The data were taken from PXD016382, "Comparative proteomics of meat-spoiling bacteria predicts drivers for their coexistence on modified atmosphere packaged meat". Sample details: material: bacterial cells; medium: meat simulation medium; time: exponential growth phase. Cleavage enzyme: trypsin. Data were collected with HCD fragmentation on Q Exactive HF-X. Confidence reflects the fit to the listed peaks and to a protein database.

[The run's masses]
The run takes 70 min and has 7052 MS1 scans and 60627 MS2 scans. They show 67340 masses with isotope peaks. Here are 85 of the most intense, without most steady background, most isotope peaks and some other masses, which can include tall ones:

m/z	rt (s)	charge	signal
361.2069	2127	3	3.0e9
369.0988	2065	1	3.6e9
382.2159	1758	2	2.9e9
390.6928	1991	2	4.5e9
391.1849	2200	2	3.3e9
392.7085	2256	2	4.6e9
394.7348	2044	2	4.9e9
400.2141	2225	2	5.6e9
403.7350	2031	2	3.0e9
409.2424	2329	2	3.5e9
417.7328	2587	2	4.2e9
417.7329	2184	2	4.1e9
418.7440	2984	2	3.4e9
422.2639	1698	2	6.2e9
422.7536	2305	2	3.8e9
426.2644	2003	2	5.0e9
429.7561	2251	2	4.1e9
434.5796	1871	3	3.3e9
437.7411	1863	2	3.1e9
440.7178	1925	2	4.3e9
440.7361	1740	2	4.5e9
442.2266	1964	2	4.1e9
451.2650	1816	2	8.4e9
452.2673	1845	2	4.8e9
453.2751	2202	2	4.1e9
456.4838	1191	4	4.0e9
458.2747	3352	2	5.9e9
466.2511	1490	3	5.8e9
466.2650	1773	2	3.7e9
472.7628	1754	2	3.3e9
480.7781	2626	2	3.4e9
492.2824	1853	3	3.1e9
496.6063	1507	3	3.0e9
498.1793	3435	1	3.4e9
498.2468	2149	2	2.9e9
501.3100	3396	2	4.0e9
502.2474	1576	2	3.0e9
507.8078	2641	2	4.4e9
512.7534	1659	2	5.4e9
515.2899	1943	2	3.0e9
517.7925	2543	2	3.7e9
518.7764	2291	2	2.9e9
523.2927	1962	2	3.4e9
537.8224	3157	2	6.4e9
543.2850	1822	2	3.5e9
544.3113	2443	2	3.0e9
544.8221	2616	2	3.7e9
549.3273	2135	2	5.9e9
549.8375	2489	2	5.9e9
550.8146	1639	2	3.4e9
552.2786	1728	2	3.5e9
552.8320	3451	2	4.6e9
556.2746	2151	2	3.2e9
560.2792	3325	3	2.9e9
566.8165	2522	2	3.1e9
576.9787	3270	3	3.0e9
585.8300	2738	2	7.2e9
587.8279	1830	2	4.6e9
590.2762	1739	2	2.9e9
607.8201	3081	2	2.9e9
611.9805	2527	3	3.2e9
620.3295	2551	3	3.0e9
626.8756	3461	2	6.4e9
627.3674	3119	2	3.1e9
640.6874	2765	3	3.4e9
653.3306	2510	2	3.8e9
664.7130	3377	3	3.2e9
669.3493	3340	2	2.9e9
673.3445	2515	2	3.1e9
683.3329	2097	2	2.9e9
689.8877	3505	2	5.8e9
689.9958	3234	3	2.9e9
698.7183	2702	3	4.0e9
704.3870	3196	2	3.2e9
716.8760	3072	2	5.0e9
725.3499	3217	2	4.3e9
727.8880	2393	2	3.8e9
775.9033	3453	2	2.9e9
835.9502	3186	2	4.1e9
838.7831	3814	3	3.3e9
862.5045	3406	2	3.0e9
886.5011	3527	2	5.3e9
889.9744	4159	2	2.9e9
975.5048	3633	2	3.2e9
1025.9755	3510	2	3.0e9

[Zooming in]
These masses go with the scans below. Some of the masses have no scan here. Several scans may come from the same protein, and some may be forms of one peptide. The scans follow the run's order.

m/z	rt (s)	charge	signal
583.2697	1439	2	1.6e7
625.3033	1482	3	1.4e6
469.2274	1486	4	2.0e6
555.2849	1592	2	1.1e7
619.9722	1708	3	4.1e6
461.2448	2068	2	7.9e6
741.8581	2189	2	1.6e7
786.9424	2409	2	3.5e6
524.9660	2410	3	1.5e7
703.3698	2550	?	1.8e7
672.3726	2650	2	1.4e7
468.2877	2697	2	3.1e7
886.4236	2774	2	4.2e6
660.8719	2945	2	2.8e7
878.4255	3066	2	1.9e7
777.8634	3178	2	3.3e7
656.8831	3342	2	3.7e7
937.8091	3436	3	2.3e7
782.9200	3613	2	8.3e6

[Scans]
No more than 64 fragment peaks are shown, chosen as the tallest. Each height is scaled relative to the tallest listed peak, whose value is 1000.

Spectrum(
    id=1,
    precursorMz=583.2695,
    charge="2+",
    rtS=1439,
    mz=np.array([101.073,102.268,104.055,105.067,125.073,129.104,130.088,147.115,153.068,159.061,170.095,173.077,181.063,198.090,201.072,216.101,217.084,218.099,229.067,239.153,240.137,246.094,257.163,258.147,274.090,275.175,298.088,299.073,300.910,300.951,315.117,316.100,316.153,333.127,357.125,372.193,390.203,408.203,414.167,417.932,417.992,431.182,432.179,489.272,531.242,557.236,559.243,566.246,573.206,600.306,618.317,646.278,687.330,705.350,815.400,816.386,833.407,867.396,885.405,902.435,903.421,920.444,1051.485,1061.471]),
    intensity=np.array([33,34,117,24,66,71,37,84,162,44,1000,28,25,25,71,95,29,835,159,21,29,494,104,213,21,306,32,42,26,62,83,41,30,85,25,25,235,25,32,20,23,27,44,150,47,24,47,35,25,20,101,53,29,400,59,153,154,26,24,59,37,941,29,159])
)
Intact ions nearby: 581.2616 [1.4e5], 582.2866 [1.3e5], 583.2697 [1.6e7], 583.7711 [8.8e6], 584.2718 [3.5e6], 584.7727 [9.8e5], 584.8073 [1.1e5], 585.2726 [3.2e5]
Top candidate: NMSQSEVDQK
Reliability: 99%
Protein: Anaerobic ribonucleoside-triphosphate reductase (nrdD, A0ABS7V311)
Fragment matches:
147.115,y1+
275.175,y2+
390.203,y3+
489.272,y4+
618.317,y5+
705.350,y6+
833.407,y7+
920.444,y8+
1051.485,y9+
246.094,b2+
333.127,b3+
129.104,y1-H2O+
130.088,y1-NH3+
257.163,y2-H2O+
258.147,y2-NH3+
372.193,y3-H2O+
600.306,y5-H2O+
815.400,y7-H2O+
816.386,y7-NH3+
408.203,y7-H2O++
902.435,y8-H2O+
903.421,y8-NH3+
229.067,b2-NH3+
315.117,b3-H2O+
316.100,b3-NH3+
218.099,a2+
198.090,internal SQ-H2O
216.101,internal SQ
217.084,internal SE
316.153,internal SEV
431.182,internal SEVD
432.179,internal SQSE
101.073,imm(Q)
104.055,imm(M)

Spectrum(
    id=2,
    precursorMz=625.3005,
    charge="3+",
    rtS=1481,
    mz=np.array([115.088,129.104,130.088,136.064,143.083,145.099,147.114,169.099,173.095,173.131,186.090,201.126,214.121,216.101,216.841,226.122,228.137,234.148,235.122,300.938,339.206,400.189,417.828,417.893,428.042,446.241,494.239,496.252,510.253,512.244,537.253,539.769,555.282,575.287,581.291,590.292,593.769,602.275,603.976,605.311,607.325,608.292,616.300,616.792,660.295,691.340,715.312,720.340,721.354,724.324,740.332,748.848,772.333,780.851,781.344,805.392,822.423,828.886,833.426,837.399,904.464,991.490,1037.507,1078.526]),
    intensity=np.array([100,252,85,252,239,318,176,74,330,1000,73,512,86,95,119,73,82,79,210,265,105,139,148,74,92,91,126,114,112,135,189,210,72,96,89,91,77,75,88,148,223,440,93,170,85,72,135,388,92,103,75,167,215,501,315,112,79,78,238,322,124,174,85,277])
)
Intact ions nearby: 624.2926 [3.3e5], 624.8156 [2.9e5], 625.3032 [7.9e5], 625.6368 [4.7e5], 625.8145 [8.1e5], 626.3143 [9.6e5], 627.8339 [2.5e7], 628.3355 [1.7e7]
Top candidate: SLINQDDKTM(+15.99)HENANK
Reliability: 90%
Protein: Anaerobic ribonucleoside-triphosphate reductase (nrdD, A0ABS7V311)
Fragment matches:
147.114,y1+
446.241,y4+
575.287,y5+
602.275,y10++
780.851,y13++
837.399,y14++
201.126,b2+
129.104,y1-H2O+
130.088,y1-NH3+
593.769,y10-NH3++
715.312,y12-NH3++
748.848,y13-CH4SO++
772.333,y13-NH3++
805.392,y14-CH4SO++
828.886,y14-NH3++
173.131,a2+
Probably mixed in: TASSAIDHAYSK (2+, m/z 625.81): b2+ 173.095, y2+ 234.148, y5+ 605.311, y6+ 720.340, y7+ 833.426, y8+ 904.464, y9+ 991.490, y10+ 1078.526

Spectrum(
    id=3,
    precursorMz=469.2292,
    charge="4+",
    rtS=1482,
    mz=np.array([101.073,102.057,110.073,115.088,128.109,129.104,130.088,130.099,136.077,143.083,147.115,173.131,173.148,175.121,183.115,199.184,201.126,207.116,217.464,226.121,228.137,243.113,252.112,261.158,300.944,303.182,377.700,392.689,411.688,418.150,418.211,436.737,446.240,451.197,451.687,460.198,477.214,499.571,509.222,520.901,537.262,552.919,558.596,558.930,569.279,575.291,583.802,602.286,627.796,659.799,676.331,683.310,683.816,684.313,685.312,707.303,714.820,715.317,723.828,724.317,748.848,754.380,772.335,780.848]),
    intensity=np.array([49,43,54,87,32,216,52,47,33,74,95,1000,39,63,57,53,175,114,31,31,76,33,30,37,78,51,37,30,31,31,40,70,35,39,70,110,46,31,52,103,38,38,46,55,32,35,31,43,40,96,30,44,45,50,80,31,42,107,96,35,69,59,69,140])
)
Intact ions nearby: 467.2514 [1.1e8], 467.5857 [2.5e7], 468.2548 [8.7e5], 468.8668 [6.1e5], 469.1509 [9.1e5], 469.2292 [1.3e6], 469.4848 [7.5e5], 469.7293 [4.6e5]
Same neutral mass as scan 2, in a different charge state and at about the same time. The peaks in common include that scan's b2+, y1+, y4+, y5+, y10++ and y13++.
Top candidate: SLINQDDKTM(+15.99)HENANK
Reliability: 99%
Protein: Anaerobic ribonucleoside-triphosphate reductase (nrdD, A0ABS7V311)
Fragment matches:
147.115,y1+
261.158,y2+
446.240,y4+
575.291,y5+
602.286,y10++
659.799,y11++
723.828,y12++
780.848,y13++
520.901,y13+++
558.596,y14+++
201.126,b2+
129.104,y1-H2O+
130.088,y1-NH3+
627.796,y11-CH4SO++
715.317,y12-NH3++
748.848,y13-CH4SO++
772.335,y13-NH3++
183.115,b2-H2O+
173.131,a2+
228.137,internal IN
243.113,internal NQ
101.073,imm(Q)
102.057,imm(E)
110.073,imm(H)
558.930,y14+++ iso1

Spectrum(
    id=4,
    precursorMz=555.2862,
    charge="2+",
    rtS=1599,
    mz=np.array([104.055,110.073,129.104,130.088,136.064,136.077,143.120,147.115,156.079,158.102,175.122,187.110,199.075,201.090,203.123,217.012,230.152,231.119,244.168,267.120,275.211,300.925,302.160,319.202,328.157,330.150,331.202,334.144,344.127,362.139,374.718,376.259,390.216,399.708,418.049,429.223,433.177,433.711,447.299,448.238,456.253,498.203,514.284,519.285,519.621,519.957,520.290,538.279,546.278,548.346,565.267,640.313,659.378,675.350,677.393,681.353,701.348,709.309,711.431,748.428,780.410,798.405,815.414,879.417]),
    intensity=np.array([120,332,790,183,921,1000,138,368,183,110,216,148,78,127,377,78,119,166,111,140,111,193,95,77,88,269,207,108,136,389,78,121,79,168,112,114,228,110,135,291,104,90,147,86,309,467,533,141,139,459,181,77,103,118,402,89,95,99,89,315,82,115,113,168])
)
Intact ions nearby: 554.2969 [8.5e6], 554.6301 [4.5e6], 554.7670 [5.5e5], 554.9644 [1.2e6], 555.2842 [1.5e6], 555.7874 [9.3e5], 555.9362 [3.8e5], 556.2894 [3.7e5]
Top candidate: (-17.03)-QSYAETATKK
Reliability: 99%
Protein: Anaerobic ribonucleoside-triphosphate reductase (nrdD, A0ABS7V311)
Fragment matches:
147.115,y1+
275.211,y2+
376.259,y3+
447.299,y4+
548.346,y5+
677.393,y6+
748.428,y7+
374.718,y7++
456.253,y8++
199.075,b2+
362.139,b3+
433.177,b4+
129.104,y1-H2O+
130.088,y1-NH3+
659.378,y6-H2O+
344.127,b3-H2O+
334.144,a3+
546.278,precursor-H2O++
136.077,imm(Y)

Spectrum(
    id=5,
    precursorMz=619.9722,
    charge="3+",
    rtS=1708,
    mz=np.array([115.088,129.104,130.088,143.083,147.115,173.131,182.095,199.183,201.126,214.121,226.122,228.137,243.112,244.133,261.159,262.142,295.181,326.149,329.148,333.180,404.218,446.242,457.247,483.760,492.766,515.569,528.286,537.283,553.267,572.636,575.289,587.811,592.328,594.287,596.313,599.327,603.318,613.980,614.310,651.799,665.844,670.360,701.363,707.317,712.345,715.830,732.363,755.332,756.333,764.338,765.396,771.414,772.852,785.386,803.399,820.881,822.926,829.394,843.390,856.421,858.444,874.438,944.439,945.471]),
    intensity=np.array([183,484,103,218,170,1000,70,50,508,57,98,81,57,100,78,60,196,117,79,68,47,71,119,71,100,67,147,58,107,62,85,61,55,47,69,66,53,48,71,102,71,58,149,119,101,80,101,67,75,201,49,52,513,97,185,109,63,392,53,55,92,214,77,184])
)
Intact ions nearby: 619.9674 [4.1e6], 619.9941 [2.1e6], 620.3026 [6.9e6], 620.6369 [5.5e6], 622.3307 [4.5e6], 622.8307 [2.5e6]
Relative to scan 2, this peptide measures about 15.98 Da lighter. Recurring here: scan 2's b2+, y1+, y4+ and y5+. Moved by the same mass, divided by the ion's charge: that scan's y10++ to 594.287, y13++ to 772.852, y14++ to 829.394.
Top candidate: SLINQDDKTMHENANK
Reliability: 99%
Protein: Anaerobic ribonucleoside-triphosphate reductase (nrdD, A0ABS7V311)
Fragment matches:
147.115,y1+
261.159,y2+
446.242,y4+
575.289,y5+
712.345,y6+
843.390,y7+
944.439,y8+
594.287,y10++
651.799,y11++
715.830,y12++
772.852,y13++
515.569,y13+++
829.394,y14++
553.267,y14+++
201.126,b2+
129.104,y1-H2O+
130.088,y1-NH3+
244.133,y2-NH3+
707.317,y12-NH3++
764.338,y13-NH3++
820.881,y14-NH3++
173.131,a2+
228.137,internal IN
243.112,internal NQ

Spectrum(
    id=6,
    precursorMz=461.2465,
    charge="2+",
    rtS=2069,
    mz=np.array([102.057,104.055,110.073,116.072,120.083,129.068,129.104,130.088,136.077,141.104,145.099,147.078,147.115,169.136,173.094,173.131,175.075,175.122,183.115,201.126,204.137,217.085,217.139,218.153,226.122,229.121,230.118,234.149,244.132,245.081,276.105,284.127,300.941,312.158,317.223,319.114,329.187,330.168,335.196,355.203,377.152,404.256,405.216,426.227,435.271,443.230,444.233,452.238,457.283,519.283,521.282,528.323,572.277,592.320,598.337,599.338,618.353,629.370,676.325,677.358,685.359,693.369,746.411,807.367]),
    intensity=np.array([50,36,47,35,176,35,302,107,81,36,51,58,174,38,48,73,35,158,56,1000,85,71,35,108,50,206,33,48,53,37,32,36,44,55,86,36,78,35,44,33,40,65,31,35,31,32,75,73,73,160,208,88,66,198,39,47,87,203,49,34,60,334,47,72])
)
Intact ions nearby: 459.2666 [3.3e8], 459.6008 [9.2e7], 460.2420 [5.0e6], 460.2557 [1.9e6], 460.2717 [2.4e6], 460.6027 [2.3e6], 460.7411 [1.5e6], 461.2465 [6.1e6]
Top candidate: DLTAGM(+15.99)IGK
Reliability: 99%
Protein: Anaerobic ribonucleoside-triphosphate reductase (nrdD, A0ABS7V311)
Fragment matches:
147.115,y1+
204.137,y2+
317.223,y3+
521.282,y5+
592.320,y6+
693.369,y7+
229.121,b2+
330.168,b3+
129.104,y1-H2O+
130.088,y1-NH3+
457.283,y5-CH4SO+
528.323,y6-CH4SO+
629.370,y7-CH4SO+
312.158,b3-H2O+
201.126,a2+
452.238,precursor-H2O++
129.068,internal AG
145.099,internal TA-CO
173.094,internal TA
230.118,internal TAG
276.105,internal AGM(+15.99)
377.152,internal TAGM(+15.99)
104.055,imm(M)

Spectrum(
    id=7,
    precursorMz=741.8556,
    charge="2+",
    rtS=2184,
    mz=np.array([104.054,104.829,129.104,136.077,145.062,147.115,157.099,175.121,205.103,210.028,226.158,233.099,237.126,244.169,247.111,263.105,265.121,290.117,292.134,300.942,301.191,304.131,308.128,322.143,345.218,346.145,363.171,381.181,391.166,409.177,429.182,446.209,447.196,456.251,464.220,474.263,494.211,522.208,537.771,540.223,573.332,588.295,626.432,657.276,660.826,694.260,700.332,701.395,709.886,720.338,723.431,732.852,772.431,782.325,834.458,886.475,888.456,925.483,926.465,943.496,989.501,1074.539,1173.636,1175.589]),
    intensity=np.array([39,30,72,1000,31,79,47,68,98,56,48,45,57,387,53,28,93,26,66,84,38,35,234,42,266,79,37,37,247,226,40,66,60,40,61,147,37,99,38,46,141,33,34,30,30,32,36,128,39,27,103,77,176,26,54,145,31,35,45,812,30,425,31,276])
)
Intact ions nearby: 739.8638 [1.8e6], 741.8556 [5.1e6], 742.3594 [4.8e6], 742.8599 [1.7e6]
Top candidate: SGYTMGNAQVETPK
Reliability: 99%
Protein: Anaerobic ribonucleoside-triphosphate reductase (nrdD, A0ABS7V311)
Fragment matches:
147.115,y1+
244.169,y2+
345.218,y3+
474.263,y4+
573.332,y5+
701.395,y6+
772.431,y7+
886.475,y8+
943.496,y9+
1074.539,y10+
537.771,y10++
1175.589,y11+
588.295,y11++
145.062,b2+
308.128,b3+
409.177,b4+
540.223,b5+
782.325,b8+
129.104,y1-H2O+
226.158,y2-H2O+
456.251,y4-H2O+
925.483,y9-H2O+
926.465,y9-NH3+
660.826,y12-H2O++
290.117,b3-H2O+
391.166,b4-H2O+
522.208,b5-H2O+
694.260,b7-NH3+
381.181,a4+
732.852,precursor-H2O++
205.103,internal TM-CO
233.099,internal TM
237.126,internal YT-CO
247.111,internal YT-H2O
265.121,internal YT
304.131,internal GYT-H2O
322.143,internal GYT
104.054,imm(M)
136.077,imm(Y)

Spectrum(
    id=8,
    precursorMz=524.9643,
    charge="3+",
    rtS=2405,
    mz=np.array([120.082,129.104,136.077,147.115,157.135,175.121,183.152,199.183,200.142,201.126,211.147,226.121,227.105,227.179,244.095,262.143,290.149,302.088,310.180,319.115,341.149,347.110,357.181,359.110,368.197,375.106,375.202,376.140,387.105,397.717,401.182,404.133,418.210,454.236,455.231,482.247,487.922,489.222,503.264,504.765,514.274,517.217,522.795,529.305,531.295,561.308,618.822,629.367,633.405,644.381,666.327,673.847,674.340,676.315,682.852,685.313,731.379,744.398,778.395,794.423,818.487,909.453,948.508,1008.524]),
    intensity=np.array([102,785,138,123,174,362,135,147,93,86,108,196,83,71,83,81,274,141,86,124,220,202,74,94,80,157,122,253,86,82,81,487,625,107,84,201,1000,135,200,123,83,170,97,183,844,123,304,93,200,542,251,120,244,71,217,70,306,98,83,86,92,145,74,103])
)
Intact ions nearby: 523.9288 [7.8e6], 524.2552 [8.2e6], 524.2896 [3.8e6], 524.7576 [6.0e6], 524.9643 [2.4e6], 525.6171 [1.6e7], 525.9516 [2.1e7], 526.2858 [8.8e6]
Top candidate: TKEAVPENAPILYK
Reliability: 90%
Protein: a variant or close relative of Anaerobic ribonucleoside-triphosphate reductase (nrdD, A0ABS7V311)
Fragment matches:
147.115,y1+
310.180,y2+
633.405,y5+
818.487,y7+
522.795,y9++
529.305,b5+
129.104,y1-H2O+
136.077,imm(Y)
Probably mixed in: LPQDIVDKYQAER (3+, m/z 525.62): y1+ 175.121, b2+ 211.147, y3+ 375.202, b4+ 454.236, y4+ 503.264, y5+ 666.327, y6+ 794.423, y7+ 909.453, y8+ 1008.524

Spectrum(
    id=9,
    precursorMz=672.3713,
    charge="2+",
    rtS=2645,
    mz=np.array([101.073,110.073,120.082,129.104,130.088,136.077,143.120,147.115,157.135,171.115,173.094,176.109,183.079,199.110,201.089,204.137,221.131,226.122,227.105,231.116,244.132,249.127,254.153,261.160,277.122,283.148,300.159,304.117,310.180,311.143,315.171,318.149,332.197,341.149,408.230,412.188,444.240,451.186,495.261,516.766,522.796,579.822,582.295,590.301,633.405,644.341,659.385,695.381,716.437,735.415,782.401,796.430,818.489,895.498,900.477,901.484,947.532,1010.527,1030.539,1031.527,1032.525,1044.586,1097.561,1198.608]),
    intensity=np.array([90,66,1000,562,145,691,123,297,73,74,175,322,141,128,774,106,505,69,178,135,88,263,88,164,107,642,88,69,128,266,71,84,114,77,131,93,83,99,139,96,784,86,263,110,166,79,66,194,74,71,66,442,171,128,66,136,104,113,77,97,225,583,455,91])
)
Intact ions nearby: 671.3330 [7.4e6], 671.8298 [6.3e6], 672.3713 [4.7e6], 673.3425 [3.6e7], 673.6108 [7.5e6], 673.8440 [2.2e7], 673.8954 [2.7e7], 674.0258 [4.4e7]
Relative to scan 8, this peptide measures about 229.14 Da lighter. Recurring here: that scan's y1+, y2+, y5+, y7+ and y9++. Moved by the same mass: that scan's b5+ to 300.159 (b3+ here).
Top candidate: EAVPENAPILYK
Reliability: 99%
Protein: a variant or close relative of Anaerobic ribonucleoside-triphosphate reductase (nrdD, A0ABS7V311)
Fragment matches:
147.115,y1+
310.180,y2+
633.405,y5+
818.489,y7+
947.532,y8+
1044.586,y9+
522.796,y9++
201.089,b2+
300.159,b3+
129.104,y1-H2O+
130.088,y1-NH3+
183.079,b2-H2O+
173.094,a2+
341.149,internal PEN
412.188,internal PENA
136.077,imm(Y)
Probably mixed in: FTSDVTLSYQGK (2+, m/z 673.34): y2+ 204.137, b2+ 249.127, y3+ 332.197, b4+ 451.186, y4+ 495.261, y5+ 582.295, y6+ 695.381, y7+ 796.430, y8+ 895.498, y9+ 1010.527, y10+ 1097.561, y11+ 1198.608

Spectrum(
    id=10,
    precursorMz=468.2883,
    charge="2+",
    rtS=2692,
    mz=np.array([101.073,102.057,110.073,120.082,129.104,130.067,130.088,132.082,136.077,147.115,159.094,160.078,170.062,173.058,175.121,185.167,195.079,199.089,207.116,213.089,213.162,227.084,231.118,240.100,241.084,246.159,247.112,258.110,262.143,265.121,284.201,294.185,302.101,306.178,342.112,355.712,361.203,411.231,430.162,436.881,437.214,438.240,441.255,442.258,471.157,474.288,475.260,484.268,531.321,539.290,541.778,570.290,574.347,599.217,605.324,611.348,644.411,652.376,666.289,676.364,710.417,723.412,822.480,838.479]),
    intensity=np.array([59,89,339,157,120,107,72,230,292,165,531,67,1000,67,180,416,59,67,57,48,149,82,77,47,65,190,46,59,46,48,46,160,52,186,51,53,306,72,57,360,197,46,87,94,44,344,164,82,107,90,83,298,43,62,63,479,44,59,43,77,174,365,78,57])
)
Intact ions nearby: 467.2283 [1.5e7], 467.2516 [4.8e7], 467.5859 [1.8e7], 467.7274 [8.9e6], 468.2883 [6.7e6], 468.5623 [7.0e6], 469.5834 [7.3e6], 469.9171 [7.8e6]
Top candidate: IVALTGSFK
Reliability: 99%
Protein: Anaerobic ribonucleoside-triphosphate reductase (nrdD, A0ABS7V311)
Fragment matches:
147.115,y1+
294.185,y2+
438.240,y4+
539.290,y5+
652.376,y6+
723.412,y7+
822.480,y8+
213.162,b2+
284.201,b3+
129.104,y1-H2O+
130.088,y1-NH3+
185.167,a2+
120.082,imm(F)

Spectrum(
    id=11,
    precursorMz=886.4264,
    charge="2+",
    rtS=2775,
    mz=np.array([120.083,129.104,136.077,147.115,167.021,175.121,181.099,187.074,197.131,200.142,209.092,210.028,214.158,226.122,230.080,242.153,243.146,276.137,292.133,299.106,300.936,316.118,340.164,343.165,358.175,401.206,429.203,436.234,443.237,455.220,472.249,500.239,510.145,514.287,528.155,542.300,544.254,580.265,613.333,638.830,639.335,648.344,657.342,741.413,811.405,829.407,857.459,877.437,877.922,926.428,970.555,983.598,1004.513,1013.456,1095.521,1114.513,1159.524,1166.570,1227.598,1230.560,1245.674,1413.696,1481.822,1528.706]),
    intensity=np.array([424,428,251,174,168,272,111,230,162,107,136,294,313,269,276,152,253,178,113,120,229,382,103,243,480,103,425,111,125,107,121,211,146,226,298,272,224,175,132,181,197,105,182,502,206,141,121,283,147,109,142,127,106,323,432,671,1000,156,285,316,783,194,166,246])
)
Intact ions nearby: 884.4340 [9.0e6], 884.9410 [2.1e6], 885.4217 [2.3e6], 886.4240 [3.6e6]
Top candidate: ADELLAPYAEM(+15.99)NYQK
Reliability: 90%
Protein: Anaerobic ribonucleoside-triphosphate reductase (nrdD, A0ABS7V311)
Fragment matches:
147.115,y1+
1159.524,y9+
580.265,y9++
1230.560,y10+
187.074,b2+
316.118,b3+
429.203,b4+
129.104,y1-H2O+
1095.521,y9-CH4SO+
401.206,a4+
136.077,imm(Y)
Probably mixed in: NKDWITSDYASLSDR (2+, m/z 885.92): y1+ 175.121, b2+ 243.146, b3+ 358.175, b4+ 544.254, b5+ 657.342, y7+ 811.405, y8+ 926.428, y10+ 1114.513, y11+ 1227.598, y13+ 1528.706

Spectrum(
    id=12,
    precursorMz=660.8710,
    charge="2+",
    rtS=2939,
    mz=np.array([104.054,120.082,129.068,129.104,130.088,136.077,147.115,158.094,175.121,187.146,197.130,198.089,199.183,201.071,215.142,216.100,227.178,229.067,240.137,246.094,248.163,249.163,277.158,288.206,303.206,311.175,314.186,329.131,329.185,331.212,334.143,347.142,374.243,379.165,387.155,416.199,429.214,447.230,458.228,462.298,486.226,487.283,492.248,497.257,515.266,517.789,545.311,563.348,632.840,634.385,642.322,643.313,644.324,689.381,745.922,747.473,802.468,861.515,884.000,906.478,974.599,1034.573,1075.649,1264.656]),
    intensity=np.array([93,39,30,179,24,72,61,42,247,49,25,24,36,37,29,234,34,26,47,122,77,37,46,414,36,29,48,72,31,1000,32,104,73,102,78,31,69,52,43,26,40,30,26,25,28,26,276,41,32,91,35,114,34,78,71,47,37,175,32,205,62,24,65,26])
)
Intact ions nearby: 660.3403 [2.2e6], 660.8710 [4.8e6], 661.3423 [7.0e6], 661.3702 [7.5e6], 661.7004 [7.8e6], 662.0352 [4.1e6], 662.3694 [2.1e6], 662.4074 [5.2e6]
Top candidate: MNTINLATTITK
Reliability: 99%
Protein: Anaerobic ribonucleoside-triphosphate reductase (nrdD, A0ABS7V311)
Fragment matches:
147.115,y1+
248.163,y2+
462.298,y4+
563.348,y5+
634.385,y6+
747.473,y7+
861.515,y8+
974.599,y9+
1075.649,y10+
246.094,b2+
347.142,b3+
129.104,y1-H2O+
130.088,y1-NH3+
229.067,b2-NH3+
329.131,b3-H2O+
104.054,imm(M)
Probably mixed in: TNYLILTEKPSAAANFTK (3+, m/z 661.37): b2+ 216.100, b3+ 379.165, b4+ 492.248, y9+ 906.478, y10+ 1034.573

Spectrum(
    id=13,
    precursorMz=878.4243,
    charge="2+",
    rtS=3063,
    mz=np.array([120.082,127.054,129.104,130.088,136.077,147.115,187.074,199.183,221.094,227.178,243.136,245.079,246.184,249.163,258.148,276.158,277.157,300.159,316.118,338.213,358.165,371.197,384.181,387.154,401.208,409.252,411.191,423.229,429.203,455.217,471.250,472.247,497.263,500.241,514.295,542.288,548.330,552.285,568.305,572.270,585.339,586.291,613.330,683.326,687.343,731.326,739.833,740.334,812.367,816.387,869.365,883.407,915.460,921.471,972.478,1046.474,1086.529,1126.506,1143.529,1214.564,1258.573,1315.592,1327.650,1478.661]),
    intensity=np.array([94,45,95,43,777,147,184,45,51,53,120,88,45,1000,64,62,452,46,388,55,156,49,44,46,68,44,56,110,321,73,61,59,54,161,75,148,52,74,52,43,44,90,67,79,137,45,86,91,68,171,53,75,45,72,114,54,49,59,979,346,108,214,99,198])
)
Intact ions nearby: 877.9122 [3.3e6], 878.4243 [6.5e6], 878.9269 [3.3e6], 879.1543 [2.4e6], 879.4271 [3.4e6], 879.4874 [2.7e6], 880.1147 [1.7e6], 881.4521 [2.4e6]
Compared with scan 11, this peptide measures about 16.00 Da lighter. Shared peaks include that scan's b2+, b3+, b4+ and y1+. Shifted by that mass, divided by the ion's charge: that scan's y9+ to 1143.529, y9++ to 572.270, y10+ to 1214.564.
Top candidate: ADELLAPYAEMNYQK
Reliability: 99%
Protein: Anaerobic ribonucleoside-triphosphate reductase (nrdD, A0ABS7V311)
Fragment matches:
147.115,y1+
552.285,y4+
683.326,y5+
812.367,y6+
883.407,y7+
1046.474,y8+
1143.529,y9+
572.270,y9++
1214.564,y10+
1327.650,y11+
187.074,b2+
316.118,b3+
429.203,b4+
542.288,b5+
613.330,b6+
129.104,y1-H2O+
130.088,y1-NH3+
258.148,y2-NH3+
1126.506,y9-NH3+
411.191,b4-H2O+
401.208,a4+
514.295,a5+
199.183,internal LL-CO
227.178,internal LL
243.136,internal EL
245.079,internal DE
358.165,internal DEL
471.250,internal DELL
136.077,imm(Y)

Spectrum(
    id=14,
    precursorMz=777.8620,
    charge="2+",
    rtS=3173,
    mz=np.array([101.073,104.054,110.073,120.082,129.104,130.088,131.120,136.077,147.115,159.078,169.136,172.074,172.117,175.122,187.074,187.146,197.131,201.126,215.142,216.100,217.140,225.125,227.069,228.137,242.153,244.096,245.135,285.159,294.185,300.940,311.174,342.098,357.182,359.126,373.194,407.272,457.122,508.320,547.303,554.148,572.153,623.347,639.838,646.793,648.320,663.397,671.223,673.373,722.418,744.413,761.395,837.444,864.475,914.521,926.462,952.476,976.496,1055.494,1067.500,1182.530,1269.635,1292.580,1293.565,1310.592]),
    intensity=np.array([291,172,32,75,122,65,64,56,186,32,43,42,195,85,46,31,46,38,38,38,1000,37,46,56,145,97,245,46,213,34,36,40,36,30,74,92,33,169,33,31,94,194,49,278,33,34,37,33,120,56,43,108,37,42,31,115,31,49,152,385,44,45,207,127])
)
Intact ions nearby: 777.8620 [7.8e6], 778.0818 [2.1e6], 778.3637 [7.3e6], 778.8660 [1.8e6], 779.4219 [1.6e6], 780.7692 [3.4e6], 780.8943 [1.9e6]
Top candidate: MLQDDDDVDTLFK
Reliability: 99%
Protein: Anaerobic ribonucleoside-triphosphate reductase (nrdD, A0ABS7V311)
Fragment matches:
147.115,y1+
294.185,y2+
407.272,y3+
508.320,y4+
623.347,y5+
722.418,y6+
837.444,y7+
952.476,y8+
1067.500,y9+
1182.530,y10+
1310.592,y11+
245.135,b2+
373.194,b3+
129.104,y1-H2O+
130.088,y1-NH3+
1292.580,y11-H2O+
1293.565,y11-NH3+
646.793,y11-H2O++
217.140,a2+
187.146,internal TL-CO
197.131,internal TL-H2O
215.142,internal TL
216.100,internal QD-CO
242.153,internal LQ
244.096,internal QD
357.182,internal LQD
359.126,internal QDD
101.073,imm(Q)
104.054,imm(M)
120.082,imm(F)

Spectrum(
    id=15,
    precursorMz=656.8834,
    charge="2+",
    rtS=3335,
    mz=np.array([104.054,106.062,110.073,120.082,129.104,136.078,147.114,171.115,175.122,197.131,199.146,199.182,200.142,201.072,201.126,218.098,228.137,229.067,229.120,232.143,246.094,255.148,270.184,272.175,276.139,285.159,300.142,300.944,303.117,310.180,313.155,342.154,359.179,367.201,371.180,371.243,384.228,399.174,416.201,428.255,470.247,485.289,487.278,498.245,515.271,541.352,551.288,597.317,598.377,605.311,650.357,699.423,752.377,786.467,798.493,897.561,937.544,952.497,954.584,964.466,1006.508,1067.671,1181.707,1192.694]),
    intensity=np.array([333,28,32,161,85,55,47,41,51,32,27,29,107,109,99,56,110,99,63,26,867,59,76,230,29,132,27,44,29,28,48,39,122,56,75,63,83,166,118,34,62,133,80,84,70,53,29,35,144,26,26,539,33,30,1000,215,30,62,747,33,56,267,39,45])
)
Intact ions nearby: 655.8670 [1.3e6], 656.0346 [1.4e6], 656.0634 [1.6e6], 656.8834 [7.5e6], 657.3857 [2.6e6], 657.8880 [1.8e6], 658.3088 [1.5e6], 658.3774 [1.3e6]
Top candidate: MNLGVVTLNVPR
Reliability: 99%
Protein: Anaerobic ribonucleoside-triphosphate reductase (nrdD, A0ABS7V311)
Fragment matches:
175.122,y1+
272.175,y2+
371.243,y3+
485.289,y4+
598.377,y5+
699.423,y6+
798.493,y7+
897.561,y8+
954.584,y9+
1067.671,y10+
1181.707,y11+
246.094,b2+
359.179,b3+
416.201,b4+
515.271,b5+
255.148,y2-NH3+
229.067,b2-NH3+
342.154,b3-NH3+
399.174,b4-NH3+
498.245,b5-NH3+
597.317,b6-NH3+
218.098,a2+
487.278,a5+
171.115,internal LG
197.131,internal VP
199.146,internal VV
200.142,internal NL-CO
201.126,internal VT
228.137,internal NL
270.184,internal LGV
285.159,internal NLG
384.228,internal NLGV
428.255,internal VTLN
104.054,imm(M)

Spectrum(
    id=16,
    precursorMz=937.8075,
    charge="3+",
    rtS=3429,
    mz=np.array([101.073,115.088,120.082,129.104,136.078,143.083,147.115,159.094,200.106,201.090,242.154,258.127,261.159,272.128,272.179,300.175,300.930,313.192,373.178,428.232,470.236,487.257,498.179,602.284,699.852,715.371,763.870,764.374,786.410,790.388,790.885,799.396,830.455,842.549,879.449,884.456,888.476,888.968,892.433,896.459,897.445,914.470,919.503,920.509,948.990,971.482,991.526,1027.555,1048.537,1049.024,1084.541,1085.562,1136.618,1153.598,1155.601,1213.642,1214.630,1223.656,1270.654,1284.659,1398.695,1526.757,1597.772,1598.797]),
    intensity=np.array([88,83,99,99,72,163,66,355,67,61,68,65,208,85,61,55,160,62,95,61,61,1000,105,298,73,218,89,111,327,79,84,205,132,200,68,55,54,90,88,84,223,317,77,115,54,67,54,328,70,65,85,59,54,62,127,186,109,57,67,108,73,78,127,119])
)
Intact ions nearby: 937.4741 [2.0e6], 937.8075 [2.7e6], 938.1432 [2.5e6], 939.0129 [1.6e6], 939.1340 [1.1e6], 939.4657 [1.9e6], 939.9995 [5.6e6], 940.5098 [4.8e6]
Top candidate: AAETFQSVHIANEQAWLQAIDPENK at M+1
Reliability: 99%
Protein: Anaerobic ribonucleoside-triphosphate reductase (nrdD, A0ABS7V311)
Fragment matches:
147.115,y1+
261.159,y2+
487.257,y4+
602.284,y5+
715.371,y6+
786.410,y7+
914.470,y8+
1027.555,y9+
1213.642,y10+
143.083,b2+
272.128,b3+
373.178,b4+
1155.601,b11+
1398.695,b13+
699.852,b13++
1526.757,b14+
763.870,b14++
1597.772,b15+
799.396,b15++
892.433,b16++
1048.537,b19++
129.104,y1-H2O+
470.236,y4-NH3+
896.459,y8-H2O+
897.445,y8-NH3+
790.388,b15-H2O++
790.885,b15-NH3++
115.088,a2+
200.106,internal QA
201.090,internal AE
242.154,internal LQ
258.127,internal AW
272.179,internal WL-CO
300.175,internal WL
313.192,internal LQA
428.232,internal WLQ
101.073,imm(Q)
120.082,imm(F)
159.094,imm(W)
764.374,b14++ iso1

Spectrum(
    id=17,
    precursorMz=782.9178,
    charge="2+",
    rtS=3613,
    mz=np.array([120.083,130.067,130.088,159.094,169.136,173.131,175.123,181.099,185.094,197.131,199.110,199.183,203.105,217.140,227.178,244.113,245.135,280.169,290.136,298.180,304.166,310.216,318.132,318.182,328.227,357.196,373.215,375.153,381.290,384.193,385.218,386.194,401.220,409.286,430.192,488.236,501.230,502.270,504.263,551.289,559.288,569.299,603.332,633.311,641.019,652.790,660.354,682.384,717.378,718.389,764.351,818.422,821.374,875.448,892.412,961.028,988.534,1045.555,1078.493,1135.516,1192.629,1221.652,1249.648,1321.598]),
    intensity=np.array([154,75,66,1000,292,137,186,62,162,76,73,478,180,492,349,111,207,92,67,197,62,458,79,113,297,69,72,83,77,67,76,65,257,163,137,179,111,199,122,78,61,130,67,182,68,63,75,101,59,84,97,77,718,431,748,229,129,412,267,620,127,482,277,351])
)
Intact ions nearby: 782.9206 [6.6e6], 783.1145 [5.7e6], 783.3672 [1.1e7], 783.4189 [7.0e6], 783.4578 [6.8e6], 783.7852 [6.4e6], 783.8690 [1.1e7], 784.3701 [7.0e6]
Top candidate: TTLGFGLGTNWLER
Reliability: 99%
Protein: Anaerobic ribonucleoside-triphosphate reductase (nrdD, A0ABS7V311)
Fragment matches:
175.123,y1+
304.166,y2+
603.332,y4+
717.378,y5+
818.422,y6+
875.448,y7+
988.534,y8+
1045.555,y9+
1192.629,y10+
1249.648,y11+
203.105,b2+
373.215,b4+
185.094,b2-H2O+
298.180,b3-H2O+
502.270,b5-H2O+
120.083,imm(F)
159.094,imm(W)

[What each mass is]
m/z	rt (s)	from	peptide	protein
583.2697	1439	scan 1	NMSQSEVDQK	nrdD
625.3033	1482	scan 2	SLINQDDKTM(+15.99)HENANK	nrdD
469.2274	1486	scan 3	SLINQDDKTM(+15.99)HENANK	nrdD
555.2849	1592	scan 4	(-17.03)-QSYAETATKK	nrdD
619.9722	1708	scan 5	SLINQDDKTMHENANK	nrdD
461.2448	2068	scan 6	DLTAGM(+15.99)IGK	nrdD
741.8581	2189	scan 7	SGYTMGNAQVETPK	nrdD
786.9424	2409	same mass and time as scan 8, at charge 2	TKEAVPENAPILYK	a variant or close relative of nrdD
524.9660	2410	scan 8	TKEAVPENAPILYK	a variant or close relative of nrdD
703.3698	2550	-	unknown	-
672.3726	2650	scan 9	EAVPENAPILYK	a variant or close relative of nrdD
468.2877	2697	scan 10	IVALTGSFK	nrdD
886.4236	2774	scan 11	ADELLAPYAEM(+15.99)NYQK	nrdD
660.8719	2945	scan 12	MNTINLATTITK	nrdD
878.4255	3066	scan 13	ADELLAPYAEMNYQK	nrdD
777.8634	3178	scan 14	MLQDDDDVDTLFK	nrdD
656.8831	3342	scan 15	MNLGVVTLNVPR	nrdD
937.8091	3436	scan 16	AAETFQSVHIANEQAWLQAIDPENK at M+1	nrdD
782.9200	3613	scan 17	TTLGFGLGTNWLER	nrdD

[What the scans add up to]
- Scans 1, 2, 3, 4, 5, 6, 7, 8, 9, 10, 11, 12, 13, 14, 15, 16 and 17: 14 peptides of Anaerobic ribonucleoside-triphosphate reductase (nrdD, A0ABS7V311) or of its close relatives.